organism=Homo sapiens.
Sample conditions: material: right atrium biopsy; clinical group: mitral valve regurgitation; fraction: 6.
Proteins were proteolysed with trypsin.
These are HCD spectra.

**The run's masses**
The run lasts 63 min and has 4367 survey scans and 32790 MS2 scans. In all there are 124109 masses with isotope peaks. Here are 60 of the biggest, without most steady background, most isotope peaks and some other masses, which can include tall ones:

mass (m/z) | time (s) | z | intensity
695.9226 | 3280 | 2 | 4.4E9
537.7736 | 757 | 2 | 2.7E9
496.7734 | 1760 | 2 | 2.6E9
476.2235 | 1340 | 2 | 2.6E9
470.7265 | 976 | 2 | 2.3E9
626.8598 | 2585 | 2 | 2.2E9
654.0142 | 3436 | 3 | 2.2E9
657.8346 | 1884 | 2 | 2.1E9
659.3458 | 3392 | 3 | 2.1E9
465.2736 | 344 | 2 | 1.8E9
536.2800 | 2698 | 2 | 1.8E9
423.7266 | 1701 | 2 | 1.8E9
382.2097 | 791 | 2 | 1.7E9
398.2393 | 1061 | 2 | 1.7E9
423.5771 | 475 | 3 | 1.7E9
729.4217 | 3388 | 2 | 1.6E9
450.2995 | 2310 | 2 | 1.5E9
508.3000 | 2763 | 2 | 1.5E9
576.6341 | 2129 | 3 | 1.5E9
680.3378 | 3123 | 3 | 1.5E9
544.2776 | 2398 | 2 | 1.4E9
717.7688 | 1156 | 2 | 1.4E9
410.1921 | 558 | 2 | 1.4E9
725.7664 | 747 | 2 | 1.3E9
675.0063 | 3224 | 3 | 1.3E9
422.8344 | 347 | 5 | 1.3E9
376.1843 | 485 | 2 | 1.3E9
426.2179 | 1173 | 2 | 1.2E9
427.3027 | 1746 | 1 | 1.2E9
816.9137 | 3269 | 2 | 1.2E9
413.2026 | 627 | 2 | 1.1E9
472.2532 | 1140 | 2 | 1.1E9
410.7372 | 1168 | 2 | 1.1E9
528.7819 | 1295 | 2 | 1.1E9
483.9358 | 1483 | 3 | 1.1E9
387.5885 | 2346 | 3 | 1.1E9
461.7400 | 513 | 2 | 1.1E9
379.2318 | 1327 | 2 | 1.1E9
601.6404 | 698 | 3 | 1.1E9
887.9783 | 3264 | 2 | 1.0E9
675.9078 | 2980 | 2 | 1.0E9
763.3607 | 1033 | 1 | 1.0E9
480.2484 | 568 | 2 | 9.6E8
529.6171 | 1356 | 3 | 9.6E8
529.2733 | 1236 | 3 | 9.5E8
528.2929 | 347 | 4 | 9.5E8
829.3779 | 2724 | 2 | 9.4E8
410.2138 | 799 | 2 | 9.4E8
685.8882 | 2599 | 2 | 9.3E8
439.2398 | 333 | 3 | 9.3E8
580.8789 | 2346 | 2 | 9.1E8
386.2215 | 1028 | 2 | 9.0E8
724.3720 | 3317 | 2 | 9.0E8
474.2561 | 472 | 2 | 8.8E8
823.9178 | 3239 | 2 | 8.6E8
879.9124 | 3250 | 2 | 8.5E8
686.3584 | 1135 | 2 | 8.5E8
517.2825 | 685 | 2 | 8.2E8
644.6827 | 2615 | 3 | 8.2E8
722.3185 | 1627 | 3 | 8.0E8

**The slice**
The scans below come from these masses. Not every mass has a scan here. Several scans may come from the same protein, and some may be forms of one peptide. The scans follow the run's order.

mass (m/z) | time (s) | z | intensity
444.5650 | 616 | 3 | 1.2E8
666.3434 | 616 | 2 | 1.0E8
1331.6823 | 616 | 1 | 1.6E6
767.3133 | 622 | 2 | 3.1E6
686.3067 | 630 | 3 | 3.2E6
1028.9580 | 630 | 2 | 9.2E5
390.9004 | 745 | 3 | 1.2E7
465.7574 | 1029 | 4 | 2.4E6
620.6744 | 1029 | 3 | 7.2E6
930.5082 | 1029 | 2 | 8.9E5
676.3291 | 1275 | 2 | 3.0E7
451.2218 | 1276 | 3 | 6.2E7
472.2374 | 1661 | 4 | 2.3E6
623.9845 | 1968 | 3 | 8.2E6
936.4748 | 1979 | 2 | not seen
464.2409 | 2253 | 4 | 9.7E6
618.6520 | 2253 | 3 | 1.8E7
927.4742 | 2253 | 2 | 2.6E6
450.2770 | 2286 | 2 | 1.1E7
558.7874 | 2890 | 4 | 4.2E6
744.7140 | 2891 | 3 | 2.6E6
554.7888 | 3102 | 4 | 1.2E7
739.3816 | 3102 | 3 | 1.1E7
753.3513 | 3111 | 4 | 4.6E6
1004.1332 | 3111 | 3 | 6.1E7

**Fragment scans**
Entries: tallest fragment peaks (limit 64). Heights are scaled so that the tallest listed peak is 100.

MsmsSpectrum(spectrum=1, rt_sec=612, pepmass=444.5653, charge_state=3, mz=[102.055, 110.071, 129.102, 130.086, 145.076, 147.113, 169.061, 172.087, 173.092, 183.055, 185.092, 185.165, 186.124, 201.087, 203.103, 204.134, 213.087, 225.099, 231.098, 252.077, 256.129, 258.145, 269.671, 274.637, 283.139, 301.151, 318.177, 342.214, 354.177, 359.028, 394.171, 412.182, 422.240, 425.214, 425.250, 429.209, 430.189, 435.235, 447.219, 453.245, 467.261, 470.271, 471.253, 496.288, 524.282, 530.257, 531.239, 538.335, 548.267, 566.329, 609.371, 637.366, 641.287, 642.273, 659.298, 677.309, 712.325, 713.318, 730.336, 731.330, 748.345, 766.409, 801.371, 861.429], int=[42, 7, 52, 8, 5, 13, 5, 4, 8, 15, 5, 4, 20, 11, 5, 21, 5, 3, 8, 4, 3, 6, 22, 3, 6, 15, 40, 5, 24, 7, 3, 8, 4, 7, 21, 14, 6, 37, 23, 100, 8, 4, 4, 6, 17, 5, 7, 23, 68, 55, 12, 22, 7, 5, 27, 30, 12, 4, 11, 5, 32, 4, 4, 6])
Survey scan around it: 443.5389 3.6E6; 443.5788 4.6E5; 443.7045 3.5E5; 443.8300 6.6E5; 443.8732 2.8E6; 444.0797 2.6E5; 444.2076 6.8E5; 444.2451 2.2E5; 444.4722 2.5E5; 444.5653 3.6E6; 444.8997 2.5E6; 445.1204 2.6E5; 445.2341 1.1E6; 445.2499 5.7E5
Match: EGGKVIAETENGK
How sure: 99%
From: Myosin-6 (MYH6, P13533)
Matched peaks:
- 102.055: a1+
- 129.102: y1-H2O+
- 130.086: y1-NH3+
- 147.113: y1+
- 169.061: b2-H2O+
- 173.092: internal AE-CO
- 186.124: y2-H2O+
- 201.087: internal AE
- 203.103: internal ET-CO
- 204.134: y2+
- 213.087: internal ET-H2O
- 231.098: internal ET
- 274.637: y5++
- 301.151: y3-NH3+
- 318.177: y3+
- 342.214: internal GGKV
- 354.177: b4-H2O+
- 429.209: y4-H2O+
- 430.189: y4-NH3+
- 447.219: y4+
- 453.245: b5-H2O+
- 471.253: b5+
- 530.257: y5-H2O+
- 531.239: y5-NH3+
- 548.267: y5+
- 566.329: b6-H2O+
- 637.366: b7-H2O+
- 659.298: y6-H2O+
- 677.309: y6+
- 730.336: y7-H2O+
- 748.345: y7+
- 766.409: b8-H2O+
- 861.429: y8+

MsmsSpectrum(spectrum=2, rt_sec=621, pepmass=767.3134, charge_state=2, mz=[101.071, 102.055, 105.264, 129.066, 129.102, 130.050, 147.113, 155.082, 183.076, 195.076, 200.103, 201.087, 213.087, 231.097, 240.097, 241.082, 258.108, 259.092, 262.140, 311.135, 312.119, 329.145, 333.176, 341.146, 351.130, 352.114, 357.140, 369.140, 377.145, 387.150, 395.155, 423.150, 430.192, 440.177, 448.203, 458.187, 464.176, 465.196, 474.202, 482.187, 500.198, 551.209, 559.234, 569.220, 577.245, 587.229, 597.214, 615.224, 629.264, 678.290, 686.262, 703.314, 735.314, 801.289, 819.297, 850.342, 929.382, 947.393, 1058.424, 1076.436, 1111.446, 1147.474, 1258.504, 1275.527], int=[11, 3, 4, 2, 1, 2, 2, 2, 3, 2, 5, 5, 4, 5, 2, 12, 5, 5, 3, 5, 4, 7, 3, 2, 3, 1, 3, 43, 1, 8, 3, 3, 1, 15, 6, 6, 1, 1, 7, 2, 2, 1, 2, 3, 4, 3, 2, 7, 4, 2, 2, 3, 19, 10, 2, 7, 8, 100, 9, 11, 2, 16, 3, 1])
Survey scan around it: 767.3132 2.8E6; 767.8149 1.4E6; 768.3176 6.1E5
Match: EEQAEPDGTEDADK
How sure: 99%
From: Myosin-6 (MYH6, P13533)
Matched peaks:
- 101.071: immonium Q
- 102.055: a1+
- 129.102: y1-H2O+
- 147.113: y1+
- 183.076: internal AE-H2O
- 200.103: internal QA
- 201.087: internal AE
- 213.087: internal PD
- 231.097: a2+
- 240.097: internal EQ-H2O
- 241.082: b2-H2O+
- 258.108: internal EQ
- 259.092: b2+
- 262.140: y2+
- 311.135: internal EQA-H2O
- 329.145: internal EQA
- 333.176: y3+
- 369.140: b3-H2O+
- 387.150: b3+
- 430.192: y4-H2O+
- 440.177: b4-H2O+
- 448.203: y4+
- 458.187: b4+
- 465.196: y9-H2O++
- 474.202: y9++
- 500.198: internal PDGTE
- 559.234: y5-H2O+
- 569.220: b5-H2O+
- 577.245: y5+
- 587.229: b5+
- 615.224: internal PDGTED
- 629.264: y12-H2O++
- 678.290: y6+
- 735.314: y7+
- 850.342: y8+
- 929.382: y9-H2O+
- 947.393: y9+
- 1058.424: y10-H2O+
- 1076.436: y10+
- 1147.474: y11+
- 1258.504: y12-NH3+
- 1275.527: y12+

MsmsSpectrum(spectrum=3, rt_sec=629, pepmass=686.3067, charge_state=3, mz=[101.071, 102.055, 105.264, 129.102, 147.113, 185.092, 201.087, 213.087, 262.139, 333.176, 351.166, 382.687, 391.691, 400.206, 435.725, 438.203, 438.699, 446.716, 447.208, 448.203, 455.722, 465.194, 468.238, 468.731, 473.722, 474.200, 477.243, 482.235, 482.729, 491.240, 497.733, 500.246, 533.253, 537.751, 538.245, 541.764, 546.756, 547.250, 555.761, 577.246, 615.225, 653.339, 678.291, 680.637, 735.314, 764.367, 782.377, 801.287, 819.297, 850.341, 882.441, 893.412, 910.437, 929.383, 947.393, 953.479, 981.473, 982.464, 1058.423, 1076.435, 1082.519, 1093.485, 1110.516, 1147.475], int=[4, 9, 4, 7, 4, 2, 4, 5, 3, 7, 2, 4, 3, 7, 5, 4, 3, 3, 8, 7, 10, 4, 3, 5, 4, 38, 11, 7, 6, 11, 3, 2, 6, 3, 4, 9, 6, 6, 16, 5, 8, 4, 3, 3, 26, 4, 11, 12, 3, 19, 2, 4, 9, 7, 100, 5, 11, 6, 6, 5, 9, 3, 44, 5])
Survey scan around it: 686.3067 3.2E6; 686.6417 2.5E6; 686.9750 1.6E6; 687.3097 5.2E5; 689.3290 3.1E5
Against scan 2, this peptide measures about 523.29 Da heavier. The peaks in common include that scan's y5+, y6+, y7+, y8+, y9+, y9++, y10+ and y11+. Moved by the same mass: that scan's b2+ to 782.377 (b6+ here), b3+ to 910.437 (b7+ here), b4+ to 981.473 (b8+ here), b5+ to 1110.516 (b9+ here).
Match: [-17.0265]-QKQREEQAEPDGTEDADK
How sure: 99%
From: Myosin-6 (MYH6, P13533)
Matched peaks:
- 101.071: immonium Q
- 102.055: immonium E
- 129.102: y1-H2O+
- 147.113: y1+
- 185.092: internal PD-CO
- 201.087: internal AE
- 213.087: internal PD
- 262.139: y2+
- 333.176: y3+
- 351.166: b3-NH3+
- 382.687: b6-H2O++
- 391.691: b6++
- 446.716: b7-H2O++
- 447.208: b7-NH3++
- 448.203: y4+
- 455.722: b7++
- 465.194: y9-H2O++
- 474.200: y9++
- 482.235: b8-H2O++
- 482.729: b8-NH3++
- 491.240: b8++
- 546.756: b9-H2O++
- 547.250: b9-NH3++
- 555.761: b9++
- 577.246: y5+
- 615.225: internal PDGTED
- 653.339: b5+
- 678.291: y6+
- 680.637: p-NH3+++
- 735.314: y7+
- 764.367: b6-H2O+
- 782.377: b6+
- 850.341: y8+
- 882.441: a7+
- 893.412: b7-NH3+
- 910.437: b7+
- 929.383: y9-H2O+
- 947.393: y9+
- 953.479: a8+
- 981.473: b8+
- 1058.423: y10-H2O+
- 1076.435: y10+
- 1082.519: a9+
- 1093.485: b9-NH3+
- 1110.516: b9+
- 1147.475: y11+

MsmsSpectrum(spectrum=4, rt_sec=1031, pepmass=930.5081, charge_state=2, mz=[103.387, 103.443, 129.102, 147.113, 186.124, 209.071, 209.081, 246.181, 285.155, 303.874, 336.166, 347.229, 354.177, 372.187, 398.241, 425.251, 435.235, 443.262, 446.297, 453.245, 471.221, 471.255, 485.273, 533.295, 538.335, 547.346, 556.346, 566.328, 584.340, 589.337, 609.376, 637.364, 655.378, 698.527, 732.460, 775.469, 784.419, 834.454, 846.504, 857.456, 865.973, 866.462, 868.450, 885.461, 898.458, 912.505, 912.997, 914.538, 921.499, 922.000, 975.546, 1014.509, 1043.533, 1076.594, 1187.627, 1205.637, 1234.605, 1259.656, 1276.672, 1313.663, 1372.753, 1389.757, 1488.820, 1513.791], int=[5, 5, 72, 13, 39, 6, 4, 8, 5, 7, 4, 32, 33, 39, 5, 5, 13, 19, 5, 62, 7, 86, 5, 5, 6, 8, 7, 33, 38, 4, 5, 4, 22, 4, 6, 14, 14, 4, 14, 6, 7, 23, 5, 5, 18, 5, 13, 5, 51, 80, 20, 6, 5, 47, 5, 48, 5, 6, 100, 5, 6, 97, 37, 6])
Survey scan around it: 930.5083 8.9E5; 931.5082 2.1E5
Against scan 1, the neutral mass is about 528.33 Da heavier. Shared peaks include that scan's b5+ and y1+. Shifted by that mass: scan 1's y2+ to 732.460 (y7+ here), y3+ to 846.504 (y8+ here), y4+ to 975.546 (y9+ here), y5+ to 1076.594 (y10+ here), y6+ to 1205.637 (y11+ here).
Match: EGGKVIAETENGKTVTVK
How sure: 99%
From: Myosin-6 (MYH6, P13533)
Matched peaks:
- 129.102: y1-H2O+
- 147.113: y1+
- 186.124: internal GK
- 246.181: y2+
- 347.229: y3+
- 354.177: b4-H2O+
- 372.187: b4+
- 443.262: a5+
- 446.297: y4+
- 453.245: b5-H2O+
- 471.255: b5+
- 547.346: y5+
- 556.346: a6+
- 566.328: b6-H2O+
- 584.340: b6+
- 637.364: b7-H2O+
- 655.378: b7+
- 732.460: y7+
- 784.419: b8+
- 846.504: y8+
- 857.456: b17++
- 885.461: b9+
- 921.499: p-H2O++
- 922.000: p-NH3++
- 975.546: y9+
- 1014.509: b10+
- 1076.594: y10+
- 1187.627: y11-H2O+
- 1205.637: y11+
- 1259.656: y12-NH3+
- 1276.672: y12+
- 1313.663: b13+
- 1389.757: y13+
- 1488.820: y14+
- 1513.791: b15+

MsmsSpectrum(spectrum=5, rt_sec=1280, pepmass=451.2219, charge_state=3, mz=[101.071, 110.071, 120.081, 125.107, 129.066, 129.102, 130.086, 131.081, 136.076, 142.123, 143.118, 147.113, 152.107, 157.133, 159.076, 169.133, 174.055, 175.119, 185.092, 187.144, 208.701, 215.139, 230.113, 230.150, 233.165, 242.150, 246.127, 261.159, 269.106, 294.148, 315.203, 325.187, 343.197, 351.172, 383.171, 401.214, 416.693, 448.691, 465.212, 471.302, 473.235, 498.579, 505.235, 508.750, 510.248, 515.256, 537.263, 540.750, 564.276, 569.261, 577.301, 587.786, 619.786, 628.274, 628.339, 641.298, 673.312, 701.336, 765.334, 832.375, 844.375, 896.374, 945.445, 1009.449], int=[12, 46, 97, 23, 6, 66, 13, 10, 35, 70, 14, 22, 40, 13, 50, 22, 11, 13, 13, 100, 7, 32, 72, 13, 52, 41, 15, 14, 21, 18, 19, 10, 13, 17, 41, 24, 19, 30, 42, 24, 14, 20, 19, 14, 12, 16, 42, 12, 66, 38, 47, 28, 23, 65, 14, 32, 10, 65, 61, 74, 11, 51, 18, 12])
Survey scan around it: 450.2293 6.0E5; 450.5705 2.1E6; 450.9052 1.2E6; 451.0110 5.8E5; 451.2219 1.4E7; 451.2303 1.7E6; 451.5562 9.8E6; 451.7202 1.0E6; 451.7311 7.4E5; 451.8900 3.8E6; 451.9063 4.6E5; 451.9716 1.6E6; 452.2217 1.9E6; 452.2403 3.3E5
Match: LTGAIMHYGNM[+15.9949]K
How sure: 99%
From: Myosin-6 (MYH6, P13533)
Matched peaks:
- 110.071: immonium H
- 129.102: y1-H2O+
- 130.086: y1-NH3+
- 136.076: immonium Y
- 147.113: y1+
- 187.144: a2+
- 215.139: b2+
- 230.113: internal TGA
- 230.150: y2-CH4SO+
- 242.150: internal GAI
- 294.148: y2+
- 315.203: a4+
- 325.187: b4-H2O+
- 343.197: b4+
- 351.172: y6-CH4SO++
- 383.171: y6++
- 401.214: y4-CH4SO+
- 416.693: y7-CH4SO++
- 448.691: y7++
- 465.212: y4+
- 473.235: y8-CH4SO++
- 505.235: y8++
- 508.750: y9-CH4SO++
- 537.263: y10-CH4SO++
- 540.750: y9++
- 564.276: y5-CH4SO+
- 569.261: y10++
- 587.786: y11-CH4SO++
- 619.786: y11++
- 628.274: y5+
- 701.336: y6-CH4SO+
- 765.334: y6+
- 832.375: y7-CH4SO+
- 896.374: y7+
- 1009.449: y8+

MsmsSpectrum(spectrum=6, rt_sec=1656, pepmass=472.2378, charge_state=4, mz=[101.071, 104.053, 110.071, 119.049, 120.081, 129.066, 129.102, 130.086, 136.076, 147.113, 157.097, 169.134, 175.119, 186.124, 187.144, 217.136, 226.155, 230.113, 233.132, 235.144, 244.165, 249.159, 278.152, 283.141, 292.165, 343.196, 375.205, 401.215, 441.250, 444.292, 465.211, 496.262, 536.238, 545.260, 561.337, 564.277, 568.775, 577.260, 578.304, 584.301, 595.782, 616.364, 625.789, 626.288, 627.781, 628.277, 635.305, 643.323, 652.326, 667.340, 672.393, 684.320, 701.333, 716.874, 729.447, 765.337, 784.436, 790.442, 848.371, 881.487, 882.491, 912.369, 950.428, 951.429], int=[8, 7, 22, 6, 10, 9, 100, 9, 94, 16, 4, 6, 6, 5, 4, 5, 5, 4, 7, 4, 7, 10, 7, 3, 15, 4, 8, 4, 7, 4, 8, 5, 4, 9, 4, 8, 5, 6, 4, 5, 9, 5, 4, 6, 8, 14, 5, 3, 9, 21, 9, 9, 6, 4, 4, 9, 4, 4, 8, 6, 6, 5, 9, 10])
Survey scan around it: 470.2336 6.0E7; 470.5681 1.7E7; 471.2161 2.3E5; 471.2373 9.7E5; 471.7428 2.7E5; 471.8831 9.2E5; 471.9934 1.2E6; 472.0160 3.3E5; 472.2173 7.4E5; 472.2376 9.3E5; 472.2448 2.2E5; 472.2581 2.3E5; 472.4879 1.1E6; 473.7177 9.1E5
Relative to scan 5, the neutral mass is about 534.28 Da heavier. Shared peaks include that scan's y1+, y4+, y5+ and y6+.
Match: AGVYKLTGAIM[+15.9949]HYGNM[+15.9949]K
How sure: 99%
From: Myosin-6 (MYH6, P13533)
Matched peaks:
- 101.071: a2+
- 104.053: immonium M
- 110.071: immonium H
- 129.066: b2+
- 129.102: y1-H2O+
- 130.086: y1-NH3+
- 136.076: immonium Y
- 147.113: y1+
- 230.113: internal TGA
- 343.196: internal LTGA
- 401.215: y4-CH4SO+
- 465.211: y4+
- 545.260: y10-CH4SO++
- 564.277: y5-CH4SO+
- 577.260: y10++
- 595.782: y11-CH4SO++
- 627.781: y11++
- 628.277: y5+
- 652.326: y12-CH4SO++
- 684.320: y12++
- 701.333: y6-CH4SO+
- 765.337: y6+
- 790.442: b8+
- 848.371: y7-CH4SO+
- 912.369: y7+

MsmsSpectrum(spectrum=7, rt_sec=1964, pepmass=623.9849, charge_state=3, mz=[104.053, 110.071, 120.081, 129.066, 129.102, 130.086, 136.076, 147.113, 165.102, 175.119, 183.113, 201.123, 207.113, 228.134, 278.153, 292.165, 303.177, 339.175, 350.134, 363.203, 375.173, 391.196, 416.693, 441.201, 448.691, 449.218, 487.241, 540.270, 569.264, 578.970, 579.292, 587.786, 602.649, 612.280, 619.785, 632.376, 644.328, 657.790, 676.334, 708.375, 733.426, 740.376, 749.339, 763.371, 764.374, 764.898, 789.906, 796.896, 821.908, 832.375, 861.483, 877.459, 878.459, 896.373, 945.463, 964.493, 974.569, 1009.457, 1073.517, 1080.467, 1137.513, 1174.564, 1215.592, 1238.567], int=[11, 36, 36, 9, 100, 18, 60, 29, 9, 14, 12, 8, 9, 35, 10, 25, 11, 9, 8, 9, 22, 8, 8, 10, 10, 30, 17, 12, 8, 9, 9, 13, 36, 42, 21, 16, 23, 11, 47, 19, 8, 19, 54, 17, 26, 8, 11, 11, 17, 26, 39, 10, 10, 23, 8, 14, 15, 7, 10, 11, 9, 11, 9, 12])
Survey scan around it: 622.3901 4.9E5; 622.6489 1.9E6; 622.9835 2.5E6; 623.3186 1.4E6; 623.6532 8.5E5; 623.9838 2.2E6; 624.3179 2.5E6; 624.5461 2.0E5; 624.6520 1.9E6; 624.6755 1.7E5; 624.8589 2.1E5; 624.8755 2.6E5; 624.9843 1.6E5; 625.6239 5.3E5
Against scan 6, this peptide measures about 15.99 Da lighter. The peaks in common include scan 6's b2+ and y1+. Moved by the same mass, divided by the ion's charge: scan 6's y4+ to 449.218, y5+ to 612.280, y6+ to 749.339, y7+ to 896.373, y10++ to 569.264.
Match: AGVYKLTGAIM[+15.9949]HYGNMK
How sure: 99%
From: Myosin-6 (MYH6, P13533)
Matched peaks:
- 104.053: immonium M
- 110.071: immonium H
- 129.066: b2+
- 129.102: y1-H2O+
- 130.086: y1-NH3+
- 136.076: immonium Y
- 147.113: y1+
- 228.134: b3+
- 278.153: y2+
- 292.165: internal YK
- 363.203: a4+
- 375.173: y6++
- 391.196: b4+
- 416.693: y7-CH4SO++
- 448.691: y7++
- 449.218: y4+
- 569.264: y10++
- 587.786: y11-CH4SO++
- 602.649: p-CH4SO+++
- 612.280: y5+
- 619.785: y11++
- 632.376: b6+
- 644.328: y12-CH4SO++
- 676.334: y12++
- 708.375: y13-CH4SO++
- 733.426: b7+
- 740.376: y13++
- 749.339: y6+
- 789.906: y14-CH4SO++
- 796.896: b15++
- 821.908: y14++
- 832.375: y7-CH4SO+
- 861.483: b9+
- 896.373: y7+
- 945.463: y8-CH4SO+
- 974.569: b10+
- 1009.457: y8+
- 1073.517: y10-CH4SO+
- 1137.513: y10+
- 1174.564: y11-CH4SO+
- 1238.567: y11+

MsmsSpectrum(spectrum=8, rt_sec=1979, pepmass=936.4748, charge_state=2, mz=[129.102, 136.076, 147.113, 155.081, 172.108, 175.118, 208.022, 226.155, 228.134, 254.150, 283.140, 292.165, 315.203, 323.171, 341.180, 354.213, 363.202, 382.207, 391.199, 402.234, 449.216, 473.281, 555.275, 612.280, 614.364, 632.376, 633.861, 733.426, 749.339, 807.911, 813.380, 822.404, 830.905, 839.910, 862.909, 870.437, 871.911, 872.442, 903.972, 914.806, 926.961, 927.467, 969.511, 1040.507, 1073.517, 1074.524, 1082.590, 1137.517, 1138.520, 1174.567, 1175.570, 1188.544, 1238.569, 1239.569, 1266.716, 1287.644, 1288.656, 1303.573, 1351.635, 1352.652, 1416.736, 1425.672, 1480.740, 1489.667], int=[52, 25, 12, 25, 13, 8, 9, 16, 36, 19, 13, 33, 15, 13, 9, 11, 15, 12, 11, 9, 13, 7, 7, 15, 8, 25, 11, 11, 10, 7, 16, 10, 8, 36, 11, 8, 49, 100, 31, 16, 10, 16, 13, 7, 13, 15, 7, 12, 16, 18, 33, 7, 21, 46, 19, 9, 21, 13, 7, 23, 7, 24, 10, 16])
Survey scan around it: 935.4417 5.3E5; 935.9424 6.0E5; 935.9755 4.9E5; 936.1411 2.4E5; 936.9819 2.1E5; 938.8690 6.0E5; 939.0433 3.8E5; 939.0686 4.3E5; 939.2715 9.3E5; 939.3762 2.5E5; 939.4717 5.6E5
Match: AGVYKLTGAIM[+15.9949]HYGNMK as its M+2 isotope
How sure: 99%
From: Myosin-6 (MYH6, P13533)
Matched peaks:
- 129.102: y1-H2O+
- 136.076: immonium Y
- 147.113: y1+
- 228.134: b3+
- 363.202: a4+
- 391.199: b4+
- 449.216: y4+
- 612.280: y5+
- 614.364: b6-H2O+
- 632.376: b6+
- 733.426: b7+
- 749.339: y6+
- 926.961: p-NH3++
- 927.467: p-NH3++ M+1
- 1073.517: y10-CH4SO+
- 1074.524: y10-CH4SO+ M+1
- 1137.517: y10+
- 1138.520: y10+ M+1
- 1174.567: y11-CH4SO+
- 1175.570: y11-CH4SO+ M+1
- 1238.569: y11+
- 1239.569: y11+ M+1
- 1287.644: y12-CH4SO+
- 1288.656: y12-CH4SO+ M+1

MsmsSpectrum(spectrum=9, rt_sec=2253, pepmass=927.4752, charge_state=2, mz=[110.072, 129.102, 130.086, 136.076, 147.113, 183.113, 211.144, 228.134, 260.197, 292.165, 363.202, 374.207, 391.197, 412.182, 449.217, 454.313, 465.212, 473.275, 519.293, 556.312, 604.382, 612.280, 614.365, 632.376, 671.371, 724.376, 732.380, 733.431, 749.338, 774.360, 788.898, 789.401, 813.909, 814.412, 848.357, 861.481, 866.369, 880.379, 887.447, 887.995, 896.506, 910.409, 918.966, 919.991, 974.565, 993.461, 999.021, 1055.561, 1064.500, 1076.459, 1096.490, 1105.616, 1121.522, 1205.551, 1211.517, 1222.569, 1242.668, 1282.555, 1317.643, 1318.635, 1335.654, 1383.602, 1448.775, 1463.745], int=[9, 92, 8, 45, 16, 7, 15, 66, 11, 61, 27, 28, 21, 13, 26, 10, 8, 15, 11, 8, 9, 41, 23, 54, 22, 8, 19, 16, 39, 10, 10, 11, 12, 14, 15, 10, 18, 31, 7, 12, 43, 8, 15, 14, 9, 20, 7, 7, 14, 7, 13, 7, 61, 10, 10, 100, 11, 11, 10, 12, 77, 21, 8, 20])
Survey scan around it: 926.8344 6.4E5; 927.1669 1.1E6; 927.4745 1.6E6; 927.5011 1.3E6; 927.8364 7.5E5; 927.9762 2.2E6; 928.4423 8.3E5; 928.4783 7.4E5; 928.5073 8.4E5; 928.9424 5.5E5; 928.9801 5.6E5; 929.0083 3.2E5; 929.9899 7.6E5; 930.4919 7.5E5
Against scan 7, the neutral mass is about 16.00 Da lighter. Shared peaks include scan 7's b4+, b6+, b9+, b10+, y1+, y4+, y5+ and y6+. Moved by the same mass, divided by the ion's charge: that scan's b15++ to 788.898, y7+ to 880.379, y8+ to 993.461, y10+ to 1121.522, y11+ to 1222.569.
Match: AGVYKLTGAIMHYGNMK
How sure: 99%
From: Myosin-6 (MYH6, P13533)
Matched peaks:
- 110.072: immonium H
- 129.102: y1-H2O+
- 130.086: y1-NH3+
- 136.076: immonium Y
- 147.113: y1+
- 228.134: b3+
- 292.165: internal YK
- 363.202: a4+
- 391.197: b4+
- 449.217: y4+
- 519.293: b5+
- 604.382: a6+
- 612.280: y5+
- 614.365: b6-H2O+
- 632.376: b6+
- 732.380: y13++
- 749.338: y6+
- 788.898: b15++
- 789.401: b15++ M+1
- 813.909: y14++
- 814.412: y14++ M+1
- 861.481: b9+
- 880.379: y7+
- 918.966: p-NH3++
- 974.565: b10+
- 993.461: y8+
- 1064.500: y9+
- 1121.522: y10+
- 1205.551: y11-NH3+
- 1222.569: y11+
- 1242.668: b12+
- 1317.643: y12-H2O+
- 1318.635: y12-NH3+
- 1335.654: y12+
- 1463.745: y13+

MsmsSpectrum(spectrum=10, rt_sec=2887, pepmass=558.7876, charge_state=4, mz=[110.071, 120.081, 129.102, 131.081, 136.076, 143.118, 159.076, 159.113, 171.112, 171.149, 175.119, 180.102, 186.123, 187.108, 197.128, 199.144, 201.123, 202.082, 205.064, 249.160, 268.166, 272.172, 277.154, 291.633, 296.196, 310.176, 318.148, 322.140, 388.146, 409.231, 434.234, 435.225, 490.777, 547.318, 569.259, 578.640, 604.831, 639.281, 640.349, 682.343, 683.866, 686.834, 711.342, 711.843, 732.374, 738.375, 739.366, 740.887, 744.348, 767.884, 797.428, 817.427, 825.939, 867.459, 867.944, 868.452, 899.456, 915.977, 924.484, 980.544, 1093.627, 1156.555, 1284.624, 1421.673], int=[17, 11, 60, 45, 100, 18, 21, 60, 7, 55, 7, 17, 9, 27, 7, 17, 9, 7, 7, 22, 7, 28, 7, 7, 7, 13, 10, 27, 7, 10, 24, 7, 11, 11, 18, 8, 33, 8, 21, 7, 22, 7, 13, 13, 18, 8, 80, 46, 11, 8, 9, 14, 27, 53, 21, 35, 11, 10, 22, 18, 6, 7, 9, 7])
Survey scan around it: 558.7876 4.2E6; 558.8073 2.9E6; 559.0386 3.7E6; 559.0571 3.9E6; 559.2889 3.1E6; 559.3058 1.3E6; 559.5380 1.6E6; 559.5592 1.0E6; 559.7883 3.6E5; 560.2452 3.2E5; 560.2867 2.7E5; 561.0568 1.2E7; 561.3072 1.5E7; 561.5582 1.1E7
Match: SAYLM[+15.9949]GLNSADLLKGLC[+57.0215]HPR
How sure: 99%
From: Myosin-6 (MYH6, P13533) (or a close relative)
Matched peaks:
- 110.071: immonium H
- 131.081: a2+
- 136.076: immonium Y
- 143.118: internal GL-CO
- 159.076: b2+
- 171.112: internal GL
- 175.119: y1+
- 186.123: internal KG
- 202.082: internal NS
- 205.064: internal M[+15.9949]G
- 249.160: internal YL-CO
- 272.172: y2+
- 277.154: internal YL
- 318.148: internal LM[+15.9949]G
- 322.140: b3+
- 388.146: internal NSAD
- 409.231: y3+
- 434.234: y7++
- 435.225: b4+
- 490.777: y8++
- 547.318: y9++
- 569.259: y4+
- 604.831: y10++
- 639.281: b6+
- 640.349: y11++
- 682.343: y5+
- 683.866: y12++
- 732.374: y13-NH3++
- 738.375: b14-H2O++
- 739.366: y6+
- 740.887: y13++
- 797.428: y14++
- 817.427: y15-NH3++
- 825.939: y15++
- 867.459: y7+
- 899.456: y16++
- 980.544: y8+
- 1093.627: y9+

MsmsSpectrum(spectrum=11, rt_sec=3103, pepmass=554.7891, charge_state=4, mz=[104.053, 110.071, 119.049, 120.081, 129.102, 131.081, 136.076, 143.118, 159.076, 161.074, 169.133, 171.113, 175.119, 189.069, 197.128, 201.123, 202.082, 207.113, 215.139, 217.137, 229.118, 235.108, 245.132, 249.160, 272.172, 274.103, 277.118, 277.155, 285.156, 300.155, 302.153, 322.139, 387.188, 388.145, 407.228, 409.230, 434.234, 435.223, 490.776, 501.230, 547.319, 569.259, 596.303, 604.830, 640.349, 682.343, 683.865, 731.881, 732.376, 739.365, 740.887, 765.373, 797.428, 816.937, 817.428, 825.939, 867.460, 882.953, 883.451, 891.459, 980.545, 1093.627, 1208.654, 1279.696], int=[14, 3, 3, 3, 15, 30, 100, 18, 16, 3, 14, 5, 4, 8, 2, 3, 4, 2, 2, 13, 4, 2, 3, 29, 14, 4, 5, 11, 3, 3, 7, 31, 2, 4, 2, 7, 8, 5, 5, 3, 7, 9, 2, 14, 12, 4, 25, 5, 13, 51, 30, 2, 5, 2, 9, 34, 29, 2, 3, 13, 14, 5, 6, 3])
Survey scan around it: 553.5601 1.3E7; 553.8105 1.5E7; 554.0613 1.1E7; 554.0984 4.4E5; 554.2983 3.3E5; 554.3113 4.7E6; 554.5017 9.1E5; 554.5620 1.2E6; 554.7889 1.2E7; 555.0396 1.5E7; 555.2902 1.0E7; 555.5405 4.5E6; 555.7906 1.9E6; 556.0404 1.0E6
Compared with scan 10, this peptide measures about 15.99 Da lighter. The peaks in common include that scan's y9+, y9++, y10++, y11++, y12++, y13++, y14++ and y15++. Moved by the same mass, divided by the ion's charge: scan 10's y16++ to 891.459.
Match: SAYLMGLNSADLLKGLC[+57.0215]HPR
How sure: 99%
From: Myosin-6 (MYH6, P13533) (or a close relative)
Matched peaks:
- 104.053: immonium M
- 110.071: immonium H
- 131.081: a2+
- 136.076: immonium Y
- 143.118: internal GL-CO
- 159.076: b2+
- 161.074: internal MG-CO
- 171.113: internal GL
- 175.119: y1+
- 189.069: internal MG
- 201.123: internal DL-CO
- 202.082: internal NS
- 207.113: internal AY-CO
- 217.137: internal LM-CO
- 229.118: internal DL
- 235.108: internal AY
- 245.132: internal LM
- 249.160: internal YL-CO
- 272.172: y2+
- 274.103: internal SAD
- 277.155: internal YL
- 285.156: internal GLN
- 300.155: internal ADL
- 302.153: internal LMG
- 322.139: b3+
- 387.188: internal SADL
- 388.145: internal NSAD
- 407.228: a4+
- 409.230: y3+
- 434.234: y7++
- 435.223: b4+
- 490.776: y8++
- 547.319: y9++
- 569.259: y4+
- 604.830: y10++
- 640.349: y11++
- 682.343: y5+
- 683.865: y12++
- 731.881: y13-H2O++
- 732.376: y13-NH3++
- 739.365: y6+
- 740.887: y13++
- 797.428: y14++
- 816.937: y15-H2O++
- 817.428: y15-NH3++
- 825.939: y15++
- 867.460: y7+
- 882.953: y16-NH3++
- 883.451: y16-NH3++ M+1
- 891.459: y16++
- 980.545: y8+
- 1093.627: y9+
- 1208.654: y10+
- 1279.696: y11+

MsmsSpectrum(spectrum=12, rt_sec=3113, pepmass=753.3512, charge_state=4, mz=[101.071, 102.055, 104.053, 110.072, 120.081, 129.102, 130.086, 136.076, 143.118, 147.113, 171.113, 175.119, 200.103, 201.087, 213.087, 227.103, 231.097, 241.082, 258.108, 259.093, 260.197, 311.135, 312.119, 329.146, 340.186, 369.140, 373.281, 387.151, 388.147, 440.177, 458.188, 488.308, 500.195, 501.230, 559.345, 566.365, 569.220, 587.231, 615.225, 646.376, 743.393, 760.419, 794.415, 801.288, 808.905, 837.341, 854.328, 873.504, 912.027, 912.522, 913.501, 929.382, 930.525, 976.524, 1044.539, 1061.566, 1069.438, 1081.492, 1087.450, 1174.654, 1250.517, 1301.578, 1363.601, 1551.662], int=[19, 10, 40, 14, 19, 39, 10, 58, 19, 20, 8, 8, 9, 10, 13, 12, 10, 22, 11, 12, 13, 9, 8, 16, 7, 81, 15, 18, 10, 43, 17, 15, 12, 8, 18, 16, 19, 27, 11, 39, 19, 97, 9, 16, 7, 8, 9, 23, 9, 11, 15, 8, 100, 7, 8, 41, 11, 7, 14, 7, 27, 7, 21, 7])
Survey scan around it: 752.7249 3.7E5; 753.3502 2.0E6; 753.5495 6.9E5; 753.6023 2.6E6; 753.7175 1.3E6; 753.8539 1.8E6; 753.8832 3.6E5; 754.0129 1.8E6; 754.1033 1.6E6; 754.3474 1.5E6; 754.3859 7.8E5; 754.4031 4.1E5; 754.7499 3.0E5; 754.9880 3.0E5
Against scan 2, the neutral mass is about 1476.76 Da heavier. Recurring here: scan 2's b2+, b3+, b4+, b5+ and y1+.
Match: EEQAEPDGTEDADKSAYLMGLNSADLLK
How sure: 99%
From: Myosin-6 (MYH6, P13533)
Matched peaks:
- 101.071: immonium Q
- 102.055: a1+
- 104.053: immonium M
- 129.102: y1-H2O+
- 130.086: y1-NH3+
- 136.076: immonium Y
- 143.118: internal GL-CO
- 147.113: y1+
- 171.113: internal GL
- 200.103: internal QA
- 201.087: internal AE
- 213.087: internal PD
- 227.103: internal EP
- 231.097: a2+
- 241.082: b2-H2O+
- 258.108: internal EQ
- 259.093: b2+
- 260.197: y2+
- 311.135: internal EQA-H2O
- 329.146: internal EQA
- 369.140: b3-H2O+
- 373.281: y3+
- 387.151: b3+
- 388.147: internal NSAD
- 440.177: b4-H2O+
- 458.188: b4+
- 488.308: y4+
- 500.195: internal PDGTE
- 559.345: y5+
- 569.220: b5-H2O+
- 587.231: b5+
- 615.225: internal PDGTED
- 646.376: y6+
- 743.393: y7-NH3+
- 760.419: y7+
- 837.341: b16++
- 873.504: y8+
- 912.522: y9-H2O+
- 913.501: y9-NH3+
- 930.525: y9+
- 1044.539: y10-NH3+
- 1061.566: y10+
- 1069.438: b20++
- 1174.654: y11+

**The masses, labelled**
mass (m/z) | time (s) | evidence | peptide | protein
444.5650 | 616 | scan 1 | EGGKVIAETENGK | MYH6
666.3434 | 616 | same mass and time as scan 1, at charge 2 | EGGKVIAETENGK | MYH6
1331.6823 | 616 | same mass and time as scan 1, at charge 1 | EGGKVIAETENGK | MYH6
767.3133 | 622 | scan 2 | EEQAEPDGTEDADK | MYH6
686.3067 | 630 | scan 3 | [-17.0265]-QKQREEQAEPDGTEDADK | MYH6
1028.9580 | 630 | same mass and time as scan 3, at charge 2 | [-17.0265]-QKQREEQAEPDGTEDADK | MYH6
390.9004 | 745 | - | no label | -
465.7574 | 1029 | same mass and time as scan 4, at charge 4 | EGGKVIAETENGKTVTVK | MYH6
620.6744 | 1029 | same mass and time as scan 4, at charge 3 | EGGKVIAETENGKTVTVK | MYH6
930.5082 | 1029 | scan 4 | EGGKVIAETENGKTVTVK | MYH6
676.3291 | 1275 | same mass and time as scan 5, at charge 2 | LTGAIMHYGNM[+15.9949]K | MYH6
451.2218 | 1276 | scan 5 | LTGAIMHYGNM[+15.9949]K | MYH6
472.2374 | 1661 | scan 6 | AGVYKLTGAIM[+15.9949]HYGNM[+15.9949]K | MYH6
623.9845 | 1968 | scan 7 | AGVYKLTGAIM[+15.9949]HYGNMK | MYH6
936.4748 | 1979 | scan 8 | AGVYKLTGAIM[+15.9949]HYGNMK as its M+2 isotope | MYH6
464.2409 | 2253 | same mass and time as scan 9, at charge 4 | AGVYKLTGAIMHYGNMK | MYH6
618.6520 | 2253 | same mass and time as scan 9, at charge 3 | AGVYKLTGAIMHYGNMK | MYH6
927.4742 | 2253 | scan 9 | AGVYKLTGAIMHYGNMK | MYH6
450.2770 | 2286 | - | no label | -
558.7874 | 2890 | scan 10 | SAYLM[+15.9949]GLNSADLLKGLC[+57.0215]HPR | MYH6 (or a close relative)
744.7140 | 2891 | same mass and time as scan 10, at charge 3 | SAYLM[+15.9949]GLNSADLLKGLC[+57.0215]HPR | MYH6 (or a close relative)
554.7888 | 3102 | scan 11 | SAYLMGLNSADLLKGLC[+57.0215]HPR | MYH6 (or a close relative)
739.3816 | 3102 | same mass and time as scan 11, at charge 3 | SAYLMGLNSADLLKGLC[+57.0215]HPR | MYH6 (or a close relative)
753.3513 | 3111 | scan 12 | EEQAEPDGTEDADKSAYLMGLNSADLLK | MYH6
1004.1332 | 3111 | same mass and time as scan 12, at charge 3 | EEQAEPDGTEDADKSAYLMGLNSADLLK | MYH6

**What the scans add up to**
- Scans 1, 2, 3, 4, 5, 6, 7, 8, 9, 10, 11 and 12: 8 peptides of Myosin-6 (MYH6, P13533). These scans cover residues 55-72, 348-364 and 367-404 of its 1939 residues. 1 of the peptides could also come from a close relative.